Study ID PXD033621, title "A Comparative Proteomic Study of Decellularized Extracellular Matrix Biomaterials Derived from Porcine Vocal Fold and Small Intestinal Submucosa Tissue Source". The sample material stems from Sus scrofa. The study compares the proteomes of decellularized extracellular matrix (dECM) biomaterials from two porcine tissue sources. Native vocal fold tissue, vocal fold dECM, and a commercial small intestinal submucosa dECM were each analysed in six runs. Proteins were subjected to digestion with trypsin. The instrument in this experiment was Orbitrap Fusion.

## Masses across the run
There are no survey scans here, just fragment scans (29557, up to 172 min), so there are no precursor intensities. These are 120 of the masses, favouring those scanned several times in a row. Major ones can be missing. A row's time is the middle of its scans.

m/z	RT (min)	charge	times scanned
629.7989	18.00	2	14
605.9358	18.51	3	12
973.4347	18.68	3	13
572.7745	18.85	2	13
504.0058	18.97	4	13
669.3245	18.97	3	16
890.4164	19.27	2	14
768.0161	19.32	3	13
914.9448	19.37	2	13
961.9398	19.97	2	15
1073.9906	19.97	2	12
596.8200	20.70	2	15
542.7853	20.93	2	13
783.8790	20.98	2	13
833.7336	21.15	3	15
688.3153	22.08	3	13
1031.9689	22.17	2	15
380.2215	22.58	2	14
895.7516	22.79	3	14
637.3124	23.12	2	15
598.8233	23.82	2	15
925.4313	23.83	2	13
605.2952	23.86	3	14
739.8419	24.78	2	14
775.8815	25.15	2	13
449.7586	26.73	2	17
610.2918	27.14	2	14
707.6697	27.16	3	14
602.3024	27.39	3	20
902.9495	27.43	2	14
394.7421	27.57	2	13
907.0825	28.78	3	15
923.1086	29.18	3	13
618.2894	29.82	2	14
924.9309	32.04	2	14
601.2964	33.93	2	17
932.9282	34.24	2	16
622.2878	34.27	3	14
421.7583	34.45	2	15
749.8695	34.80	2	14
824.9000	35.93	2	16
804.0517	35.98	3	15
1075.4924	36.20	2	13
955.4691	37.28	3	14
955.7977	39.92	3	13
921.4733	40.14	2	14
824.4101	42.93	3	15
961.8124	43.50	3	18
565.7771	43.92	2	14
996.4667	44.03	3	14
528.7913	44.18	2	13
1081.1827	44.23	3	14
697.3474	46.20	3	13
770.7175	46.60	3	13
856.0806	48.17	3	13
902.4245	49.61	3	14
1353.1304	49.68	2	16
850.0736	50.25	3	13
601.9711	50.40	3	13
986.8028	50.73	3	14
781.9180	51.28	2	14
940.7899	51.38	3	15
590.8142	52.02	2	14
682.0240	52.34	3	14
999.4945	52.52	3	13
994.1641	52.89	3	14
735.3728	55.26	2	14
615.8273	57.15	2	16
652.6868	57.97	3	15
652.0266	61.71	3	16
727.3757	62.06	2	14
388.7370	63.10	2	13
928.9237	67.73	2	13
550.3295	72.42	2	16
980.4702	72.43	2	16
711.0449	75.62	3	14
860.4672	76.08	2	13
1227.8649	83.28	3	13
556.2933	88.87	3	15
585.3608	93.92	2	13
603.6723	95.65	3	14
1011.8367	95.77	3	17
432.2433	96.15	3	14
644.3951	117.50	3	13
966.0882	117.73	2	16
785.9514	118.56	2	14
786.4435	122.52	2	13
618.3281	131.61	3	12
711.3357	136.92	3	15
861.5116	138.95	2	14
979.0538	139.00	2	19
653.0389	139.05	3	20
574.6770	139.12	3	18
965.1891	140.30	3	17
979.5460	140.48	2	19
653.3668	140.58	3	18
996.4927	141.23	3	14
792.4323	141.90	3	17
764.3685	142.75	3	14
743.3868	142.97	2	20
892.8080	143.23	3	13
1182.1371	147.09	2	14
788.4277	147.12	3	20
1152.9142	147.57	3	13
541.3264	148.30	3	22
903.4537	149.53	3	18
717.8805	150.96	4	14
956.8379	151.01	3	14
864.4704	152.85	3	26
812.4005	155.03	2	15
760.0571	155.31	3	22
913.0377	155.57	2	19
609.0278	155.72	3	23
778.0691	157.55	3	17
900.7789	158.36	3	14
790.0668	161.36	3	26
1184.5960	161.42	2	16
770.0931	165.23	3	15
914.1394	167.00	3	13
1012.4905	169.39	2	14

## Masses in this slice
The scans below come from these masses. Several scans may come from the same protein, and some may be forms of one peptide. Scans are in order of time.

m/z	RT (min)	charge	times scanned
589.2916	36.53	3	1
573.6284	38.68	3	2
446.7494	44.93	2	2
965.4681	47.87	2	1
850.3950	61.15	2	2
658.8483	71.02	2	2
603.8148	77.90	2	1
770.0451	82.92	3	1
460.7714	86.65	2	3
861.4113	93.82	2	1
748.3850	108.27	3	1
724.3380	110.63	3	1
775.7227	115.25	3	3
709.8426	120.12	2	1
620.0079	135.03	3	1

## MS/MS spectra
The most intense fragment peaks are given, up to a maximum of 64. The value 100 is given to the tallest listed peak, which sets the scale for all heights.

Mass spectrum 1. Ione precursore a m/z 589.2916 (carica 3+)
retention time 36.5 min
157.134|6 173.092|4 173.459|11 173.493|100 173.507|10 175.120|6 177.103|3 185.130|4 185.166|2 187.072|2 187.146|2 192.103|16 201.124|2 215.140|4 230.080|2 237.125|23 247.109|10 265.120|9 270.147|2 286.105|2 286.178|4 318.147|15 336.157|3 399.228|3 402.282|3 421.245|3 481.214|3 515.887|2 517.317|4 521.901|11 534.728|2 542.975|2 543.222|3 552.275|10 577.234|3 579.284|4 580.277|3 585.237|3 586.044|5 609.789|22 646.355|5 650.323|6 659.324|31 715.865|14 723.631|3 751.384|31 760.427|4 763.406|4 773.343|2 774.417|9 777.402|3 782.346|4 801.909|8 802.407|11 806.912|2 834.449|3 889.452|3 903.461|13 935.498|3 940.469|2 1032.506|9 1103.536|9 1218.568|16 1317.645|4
Fragment ions:
ion	m/z
internal AL-CO	157.134
internal TA	173.092
y(1)	175.120
internal AL	185.130
internal DA	187.072
a(2)	237.125
b(2)-H2O	247.109
b(2)	265.120
internal TAL	286.178
b(3)-H2O	318.147
b(3)	336.157
internal ALVD	399.228
y(3)	402.282
y(4)	517.317
y(9) 2+	552.275
y(10) 2+	609.789
y(5)	646.355
y(11)-H2O 2+	650.323
y(11) 2+	659.324
y(12) 2+	715.865
y(13) 2+	751.384
y(6)	774.417
y(14) 2+	801.909
y(14) 2+ isotope	802.407
y(7)	903.461
y(8)	1032.506
y(9)	1103.536
y(10)	1218.568
y(11)	1317.645
Assignment: YTALVDAEEQEDVKR
Confidence: 0.99

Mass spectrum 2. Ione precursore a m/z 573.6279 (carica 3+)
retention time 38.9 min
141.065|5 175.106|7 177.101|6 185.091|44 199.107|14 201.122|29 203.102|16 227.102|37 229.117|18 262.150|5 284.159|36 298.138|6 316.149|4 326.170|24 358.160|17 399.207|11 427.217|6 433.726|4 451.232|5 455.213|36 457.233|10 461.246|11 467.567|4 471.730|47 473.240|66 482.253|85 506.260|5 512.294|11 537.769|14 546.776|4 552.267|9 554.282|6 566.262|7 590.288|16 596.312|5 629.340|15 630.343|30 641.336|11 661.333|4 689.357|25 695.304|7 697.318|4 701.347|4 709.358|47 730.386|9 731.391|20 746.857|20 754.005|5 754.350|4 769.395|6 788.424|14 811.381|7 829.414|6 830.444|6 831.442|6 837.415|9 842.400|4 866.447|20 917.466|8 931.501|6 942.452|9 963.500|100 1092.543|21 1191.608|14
Fragment ions:
ion	m/z
a(2)	175.106
b(2)-H2O	185.091
internal PE-CO	199.107
internal TV	201.122
b(2)	203.102
internal PE	227.102
internal EV	229.117
y(2)	262.150
b(3)-H2O	284.159
internal VPE	326.170
internal EVE	358.160
y(3)	399.207
internal TVPE	427.217
y(7) 2+	433.726
internal PEVE	455.213
y(12) 3+	473.240
y(8) 2+	482.253
y(13) 3+	506.260
y(4)	512.294
y(9)-H2O 2+	537.769
y(9) 2+	546.776
internal PEVEP	552.267
y(10) 2+	596.312
y(5)	641.336
y(12) 2+	709.358
y(6)	769.395
y(7)	866.447
y(8)	963.500
y(9)	1092.543
y(10)	1191.608
Assignment: TTVPEVEPPQEIHSR
Confidence: 0.99

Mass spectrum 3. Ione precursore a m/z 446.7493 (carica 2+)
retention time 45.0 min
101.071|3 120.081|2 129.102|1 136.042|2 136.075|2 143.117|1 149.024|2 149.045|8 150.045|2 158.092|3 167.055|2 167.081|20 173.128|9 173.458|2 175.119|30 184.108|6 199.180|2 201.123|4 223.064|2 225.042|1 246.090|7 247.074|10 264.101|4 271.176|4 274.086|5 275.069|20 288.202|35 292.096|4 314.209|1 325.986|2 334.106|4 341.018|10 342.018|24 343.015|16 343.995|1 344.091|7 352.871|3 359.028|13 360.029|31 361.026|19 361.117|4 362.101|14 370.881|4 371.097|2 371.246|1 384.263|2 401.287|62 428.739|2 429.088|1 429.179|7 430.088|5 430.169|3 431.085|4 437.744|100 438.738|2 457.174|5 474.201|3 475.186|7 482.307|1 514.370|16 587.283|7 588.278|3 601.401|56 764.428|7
Fragment ions:
ion	m/z
a(1)	101.071
y(1)-NH3	158.092
internal SL-CO	173.128
y(1)	175.119
internal SL	201.123
a(2)	264.101
y(2)-NH3	271.176
b(2)-H2O	274.086
b(2)-NH3	275.069
y(2)	288.202
b(2)	292.096
internal SLL	314.209
b(3)-H2O	361.117
b(3)-NH3	362.101
y(3)-NH3	384.263
y(3)	401.287
precursor-H2O 2+	437.744
b(4)-H2O	474.201
b(4)-NH3	475.186
y(4)	514.370
b(5)-H2O	587.283
y(5)	601.401
y(6)	764.428
Assignment: QM[Dioxidation]SLLLR
Confidence: 0.90

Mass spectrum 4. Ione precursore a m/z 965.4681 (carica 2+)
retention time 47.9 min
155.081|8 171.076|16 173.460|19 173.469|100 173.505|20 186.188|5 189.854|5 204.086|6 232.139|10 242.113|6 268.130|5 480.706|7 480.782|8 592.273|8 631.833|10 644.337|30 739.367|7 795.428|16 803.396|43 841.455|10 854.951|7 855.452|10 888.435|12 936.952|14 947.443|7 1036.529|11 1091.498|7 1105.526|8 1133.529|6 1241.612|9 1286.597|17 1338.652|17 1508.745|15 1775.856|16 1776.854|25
Fragment ions:
ion	m/z
b(2)	155.081
y(2)	232.139
b(3)	268.130
b(7)	592.273
y(6)	644.337
y(16) 2+	803.396
y(18) 2+	888.435
y(19) 2+	936.952
y(12)	1241.612
b(14)	1286.597
y(13)	1338.652
y(15)	1508.745
y(18)	1775.856
y(18) isotope	1776.854
Assignment: GPP[Oxidation]GPP[Oxidation]GPP[Oxidation]GEQGLP[Oxidation]GLEGR
Confidence: 0.40

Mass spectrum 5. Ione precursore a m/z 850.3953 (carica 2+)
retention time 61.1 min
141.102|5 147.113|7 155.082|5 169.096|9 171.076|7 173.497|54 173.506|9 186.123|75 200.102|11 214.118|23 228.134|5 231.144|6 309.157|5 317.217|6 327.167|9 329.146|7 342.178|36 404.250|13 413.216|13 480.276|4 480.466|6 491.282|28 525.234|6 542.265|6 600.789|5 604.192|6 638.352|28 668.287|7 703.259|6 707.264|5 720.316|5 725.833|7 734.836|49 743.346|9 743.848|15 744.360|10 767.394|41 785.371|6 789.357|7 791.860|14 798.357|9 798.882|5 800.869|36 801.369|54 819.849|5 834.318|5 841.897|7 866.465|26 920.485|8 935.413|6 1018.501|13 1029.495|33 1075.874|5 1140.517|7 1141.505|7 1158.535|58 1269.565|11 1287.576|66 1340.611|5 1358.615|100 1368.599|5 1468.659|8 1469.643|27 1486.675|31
Fragment ions:
ion	m/z
y(1)	147.113
a(2)	186.123
internal QA	200.102
b(2)	214.118
internal VQ	228.134
y(3)	317.217
internal QAE	329.146
b(3)	342.178
y(4)	404.250
b(4)	413.216
y(5)	491.282
b(5)-NH3	525.234
b(5)	542.265
y(6)	638.352
y(13)-H2O 2+	734.836
y(13) 2+	743.848
y(7)	767.394
y(8)	866.465
y(9)	1029.495
y(10)-H2O	1140.517
y(10)-NH3	1141.505
y(10)	1158.535
y(11)-H2O	1269.565
y(11)	1287.576
y(12)-H2O	1340.611
y(12)	1358.615
y(13)-H2O	1468.659
y(13)-NH3	1469.643
y(13)	1486.675
Assignment: NVQAEEM[Dioxidation]VEFSSGLK
Confidence: 0.90

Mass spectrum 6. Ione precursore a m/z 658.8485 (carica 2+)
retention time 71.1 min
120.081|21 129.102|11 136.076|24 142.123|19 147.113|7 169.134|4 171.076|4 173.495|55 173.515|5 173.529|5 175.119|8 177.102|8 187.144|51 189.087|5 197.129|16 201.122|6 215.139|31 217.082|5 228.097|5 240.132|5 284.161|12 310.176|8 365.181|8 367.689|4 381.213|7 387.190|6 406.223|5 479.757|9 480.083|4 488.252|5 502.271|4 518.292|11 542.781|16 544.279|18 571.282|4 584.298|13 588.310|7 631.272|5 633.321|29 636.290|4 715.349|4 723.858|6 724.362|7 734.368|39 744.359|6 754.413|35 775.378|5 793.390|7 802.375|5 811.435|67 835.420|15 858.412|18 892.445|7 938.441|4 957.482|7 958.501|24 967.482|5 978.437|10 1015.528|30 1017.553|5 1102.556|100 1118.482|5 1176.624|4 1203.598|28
Fragment ions:
ion	m/z
imm F	120.081
y(1)-H2O	129.102
imm Y	136.076
y(1)	147.113
internal TS-H2O	171.076
a(2)	187.144
internal TS	189.087
b(2)-H2O	197.129
b(2)	215.139
b(3)-H2O	284.161
y(2)	310.176
y(3)	381.213
y(7) 2+	406.223
y(8) 2+	479.757
b(5)-H2O	488.252
y(10)-H2O 2+	542.781
y(4)	544.279
y(6)	754.413
y(7)	811.435
y(8)	958.501
y(9)	1015.528
y(10)	1102.556
y(11)	1203.598
Assignment: ITSGFGPIYAYK
Confidence: 0.99

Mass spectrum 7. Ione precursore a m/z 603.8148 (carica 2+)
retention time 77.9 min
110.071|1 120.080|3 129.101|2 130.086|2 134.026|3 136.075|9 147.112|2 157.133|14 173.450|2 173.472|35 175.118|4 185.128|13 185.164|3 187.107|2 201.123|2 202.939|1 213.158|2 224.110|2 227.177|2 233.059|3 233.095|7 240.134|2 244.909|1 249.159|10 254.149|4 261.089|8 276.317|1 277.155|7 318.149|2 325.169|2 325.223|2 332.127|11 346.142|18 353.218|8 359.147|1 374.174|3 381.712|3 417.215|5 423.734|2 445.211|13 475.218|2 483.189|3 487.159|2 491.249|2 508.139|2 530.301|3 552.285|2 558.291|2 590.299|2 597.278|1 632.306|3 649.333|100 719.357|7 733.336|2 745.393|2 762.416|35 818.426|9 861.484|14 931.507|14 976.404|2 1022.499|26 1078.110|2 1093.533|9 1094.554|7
Fragment ions:
ion	m/z
a(2)	157.133
y(1)	175.118
b(2)	185.128
internal VL-CO	185.164
internal VL	213.158
internal AC[Carboxymethyl]	233.059
internal C[Carboxymethyl]V-CO	233.095
internal C[Carboxymethyl]V	261.089
a(3)	318.149
y(5) 2+	325.169
internal AC[Carboxymethyl]V	332.127
b(3)	346.142
internal C[Carboxymethyl]VL	374.174
y(6) 2+	381.712
a(4)	417.215
b(4)	445.211
internal PTLM[Dioxidation]	475.218
a(5)	530.301
y(4)	552.285
b(5)	558.291
y(5)-NH3	632.306
y(5)	649.333
y(6)-NH3	745.393
y(6)	762.416
y(7)	861.484
y(8)	1022.499
y(9)	1093.533
Assignment: IAC[Carboxymethyl]VLPTLM[Dioxidation]R
Confidence: 0.90

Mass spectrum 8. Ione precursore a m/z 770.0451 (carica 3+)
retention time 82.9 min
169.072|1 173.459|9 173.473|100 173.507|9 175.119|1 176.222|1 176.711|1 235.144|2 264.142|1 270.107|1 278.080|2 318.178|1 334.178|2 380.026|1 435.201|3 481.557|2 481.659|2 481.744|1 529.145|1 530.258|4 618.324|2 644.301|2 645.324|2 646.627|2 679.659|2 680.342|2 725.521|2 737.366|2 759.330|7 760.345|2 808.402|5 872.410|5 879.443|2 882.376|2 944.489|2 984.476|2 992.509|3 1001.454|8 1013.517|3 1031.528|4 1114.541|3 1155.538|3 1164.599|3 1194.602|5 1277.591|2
Fragment ions:
ion	m/z
internal PDG	270.107
y(3)	318.178
internal FVS	334.178
y(5)	530.258
y(6)	644.301
y(7)	759.330
y(8)	872.410
b(10)	944.489
y(9)	1001.454
b(11)-H2O	1013.517
b(11)	1031.528
y(10)	1114.541
b(12)	1194.602
y(11)	1277.591
Assignment: GGRP[Oxidation]GFVSGLSYLELDNPDGNK
Confidence: 0.35

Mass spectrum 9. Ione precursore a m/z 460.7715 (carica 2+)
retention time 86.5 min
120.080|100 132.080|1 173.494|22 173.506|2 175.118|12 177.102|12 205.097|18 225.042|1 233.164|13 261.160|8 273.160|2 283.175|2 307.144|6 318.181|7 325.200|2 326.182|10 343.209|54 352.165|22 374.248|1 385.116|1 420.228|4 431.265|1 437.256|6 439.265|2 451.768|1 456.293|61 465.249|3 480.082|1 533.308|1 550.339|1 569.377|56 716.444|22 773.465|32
Fragment ions:
ion	m/z
imm F	120.080
y(1)	175.118
a(2)	177.102
b(2)	205.097
internal FL-CO	233.164
internal FL	261.160
internal GFL	318.181
y(3)-H2O	325.200
y(3)-NH3	326.182
y(3)	343.209
b(3)	352.165
internal GFLL	431.265
a(4)	437.256
y(4)-NH3	439.265
precursor-H2O 2+	451.768
y(4)	456.293
b(4)	465.249
y(5)	569.377
y(6)	716.444
y(7)	773.465
Assignment: FGFLLPAR
Confidence: 0.99

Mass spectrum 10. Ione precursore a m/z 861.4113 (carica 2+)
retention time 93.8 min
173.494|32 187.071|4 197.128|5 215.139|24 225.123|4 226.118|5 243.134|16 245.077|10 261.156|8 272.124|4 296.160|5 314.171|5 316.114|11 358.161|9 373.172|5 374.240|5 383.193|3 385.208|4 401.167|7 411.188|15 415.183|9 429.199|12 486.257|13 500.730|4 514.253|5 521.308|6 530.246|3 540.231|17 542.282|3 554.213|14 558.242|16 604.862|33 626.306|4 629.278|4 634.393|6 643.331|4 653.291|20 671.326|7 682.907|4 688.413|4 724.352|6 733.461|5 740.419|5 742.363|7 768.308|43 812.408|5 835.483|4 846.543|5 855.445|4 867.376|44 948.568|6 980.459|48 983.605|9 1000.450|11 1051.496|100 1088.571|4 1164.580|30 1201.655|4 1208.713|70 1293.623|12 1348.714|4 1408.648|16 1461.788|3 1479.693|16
Fragment ions:
ion	m/z
internal AD	187.071
a(2)	215.139
b(2)-H2O	225.123
b(2)	243.134
internal DE	245.077
b(3)-H2O	296.160
b(3)	314.171
internal ADE	316.114
internal DEI	358.161
y(3)-H2O	373.172
b(4)-H2O	411.188
b(4)	429.199
a(5)	530.246
b(5)-H2O	540.231
y(4)	554.213
b(5)	558.242
a(6)	643.331
b(6)	671.326
b(7)-H2O	724.352
b(7)	742.363
y(6)	768.308
b(8)	855.445
y(7)	867.376
y(8)	980.459
y(9)	1051.496
y(10)	1164.580
y(11)	1293.623
y(12)	1408.648
y(13)	1479.693
Assignment: ELADEIALVDVM[Dioxidation]EDK
Confidence: 0.90

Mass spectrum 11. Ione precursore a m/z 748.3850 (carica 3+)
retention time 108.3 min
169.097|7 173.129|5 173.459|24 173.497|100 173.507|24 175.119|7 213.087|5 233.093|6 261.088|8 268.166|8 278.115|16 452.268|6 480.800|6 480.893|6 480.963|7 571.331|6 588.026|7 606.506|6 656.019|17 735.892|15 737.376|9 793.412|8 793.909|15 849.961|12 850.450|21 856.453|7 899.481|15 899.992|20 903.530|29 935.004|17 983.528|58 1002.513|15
Fragment ions:
ion	m/z
y(1)	175.119
b(2)-NH3	261.088
internal PAV	268.166
b(2)	278.115
y(7) 2+	452.268
y(16) 3+	656.019
y(11) 2+	735.892
y(12) 2+	793.412
y(12) 2+ isotope	793.909
y(13) 2+	849.961
y(14) 2+	899.481
y(7)	903.530
y(15) 2+	935.004
y(16) 2+	983.528
Assignment: YNPAVIDFEM[Dioxidation]KPIYEILR
Confidence: 0.40

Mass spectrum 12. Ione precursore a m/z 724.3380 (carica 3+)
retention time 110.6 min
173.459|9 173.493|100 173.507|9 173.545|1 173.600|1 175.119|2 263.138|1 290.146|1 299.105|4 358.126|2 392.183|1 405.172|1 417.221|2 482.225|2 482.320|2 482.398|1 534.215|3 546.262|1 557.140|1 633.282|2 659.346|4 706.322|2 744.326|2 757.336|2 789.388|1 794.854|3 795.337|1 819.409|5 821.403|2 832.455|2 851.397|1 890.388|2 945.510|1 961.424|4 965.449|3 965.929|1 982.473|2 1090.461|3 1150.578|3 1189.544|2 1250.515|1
Fragment ions:
ion	m/z
y(1)	175.119
y(2)	290.146
y(3)	405.172
y(4)	534.215
y(5)	633.282
b(6)	706.322
b(7)	819.409
y(7)	890.388
y(8)	961.424
b(8)-NH3	965.449
b(8)	982.473
y(9)	1090.461
y(10)	1189.544
Assignment: QM[Oxidation]GFP[Oxidation]LIYVEAEQVEDDR
Confidence: 0.70

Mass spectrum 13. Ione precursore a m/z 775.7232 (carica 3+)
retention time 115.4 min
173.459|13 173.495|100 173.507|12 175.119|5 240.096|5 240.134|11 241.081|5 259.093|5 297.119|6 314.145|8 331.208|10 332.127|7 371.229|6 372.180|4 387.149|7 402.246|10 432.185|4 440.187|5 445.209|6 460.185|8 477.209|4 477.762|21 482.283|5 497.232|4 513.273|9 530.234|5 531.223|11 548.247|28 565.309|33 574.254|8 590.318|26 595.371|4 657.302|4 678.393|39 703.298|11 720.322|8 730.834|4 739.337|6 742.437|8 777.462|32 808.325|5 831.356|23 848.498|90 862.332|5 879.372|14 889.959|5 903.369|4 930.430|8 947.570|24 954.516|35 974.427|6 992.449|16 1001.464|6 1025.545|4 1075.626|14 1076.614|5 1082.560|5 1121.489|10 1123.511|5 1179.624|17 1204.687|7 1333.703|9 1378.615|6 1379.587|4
Fragment ions:
ion	m/z
y(1)	175.119
internal EE-H2O	241.081
internal EE	259.093
b(3)-NH3	297.119
b(3)	314.145
y(3)	331.208
internal AP[Oxidation]M[Oxidation]	332.127
internal EEQ	387.149
y(4)	402.246
internal P[Oxidation]M[Oxidation]AI	445.209
b(4)-NH3	460.185
b(4)	477.209
b(5)-H2O	530.234
b(5)-NH3	531.223
b(5)	548.247
y(5)	565.309
internal P[Oxidation]M[Oxidation]AIE	574.254
y(6)	678.393
internal P[Oxidation]M[Oxidation]AIEE	703.298
y(7)	777.462
b(7)	808.325
y(8)	848.498
b(8)-NH3	862.332
b(8)	879.372
y(9)	947.570
b(9)	992.449
y(10)	1075.626
b(10)	1121.489
y(12)	1333.703
Assignment: QGQYAP[Oxidation]M[Oxidation]AIEEQVAVIYAGVR
Confidence: 0.90

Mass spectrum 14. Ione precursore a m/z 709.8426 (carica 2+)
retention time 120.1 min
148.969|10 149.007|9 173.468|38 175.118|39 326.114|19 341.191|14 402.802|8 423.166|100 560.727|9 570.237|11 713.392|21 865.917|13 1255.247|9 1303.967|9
Fragment ions:
ion	m/z
y(1)	175.118
y(2)	326.114
y(3)	423.166
y(4)	570.237
Assignment: LPVGFTFSFPC[Trioxidation]R
Confidence: 0.40

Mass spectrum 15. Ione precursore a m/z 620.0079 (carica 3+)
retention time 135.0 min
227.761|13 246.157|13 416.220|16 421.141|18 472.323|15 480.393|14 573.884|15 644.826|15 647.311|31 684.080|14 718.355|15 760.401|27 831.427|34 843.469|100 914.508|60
Fragment ions:
ion	m/z
y(2)	246.157
b(4)	421.141
y(4)	472.323
b(6)	647.311
b(7)	760.401
b(8)	831.427
y(8)	843.469
y(9)	914.508
Assignment: M[Dioxidation]ADAIILAIAGGQELLAR
Confidence: 0.40

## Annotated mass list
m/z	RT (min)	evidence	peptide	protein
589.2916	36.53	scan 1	YTALVDAEEQEDVKR	ATP5PD
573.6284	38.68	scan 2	TTVPEVEPPQEIHSR	Desmin (A0A480N9U1)
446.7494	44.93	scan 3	QM[Dioxidation]SLLLR	ATP5F1A
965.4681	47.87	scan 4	GPP[Oxidation]GPP[Oxidation]GPP[Oxidation]GEQGLP[Oxidation]GLEGR (only a guess)	COL5A3, if the peptide is right
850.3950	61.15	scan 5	NVQAEEM[Dioxidation]VEFSSGLK	ATP5F1A
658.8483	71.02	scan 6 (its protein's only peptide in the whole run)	ITSGFGPIYAYK	C4BPA (rests on one peptide)
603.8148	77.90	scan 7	IAC[Carboxymethyl]VLPTLM[Dioxidation]R	C7
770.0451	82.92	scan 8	GGRP[Oxidation]GFVSGLSYLELDNPDGNK (only a guess)	C7, if the peptide is right
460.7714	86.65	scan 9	FGFLLPAR	CPB2
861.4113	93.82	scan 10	ELADEIALVDVM[Dioxidation]EDK	LDHA
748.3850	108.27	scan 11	YNPAVIDFEM[Dioxidation]KPIYEILR (only a guess)	C8A, if the peptide is right
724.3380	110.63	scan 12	QM[Oxidation]GFP[Oxidation]LIYVEAEQVEDDR (uncertain)	NPEPPS, if the peptide is right
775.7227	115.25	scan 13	QGQYAP[Oxidation]M[Oxidation]AIEEQVAVIYAGVR	ATP5F1A
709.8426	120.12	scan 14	LPVGFTFSFPC[Trioxidation]R (only a guess)	HKDC1, if the peptide is right
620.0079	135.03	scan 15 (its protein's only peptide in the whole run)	M[Dioxidation]ADAIILAIAGGQELLAR (only a guess)	SEC31A, if the peptide is right (rests on one peptide)

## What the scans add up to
- Scans 3, 5 and 13: 3 peptides of ATP synthase F(1) complex subunit alpha, mitochondrial (ATP5F1A, P80021). These scans cover residues 89-103, 323-329 and 473-493 of its 553 residues.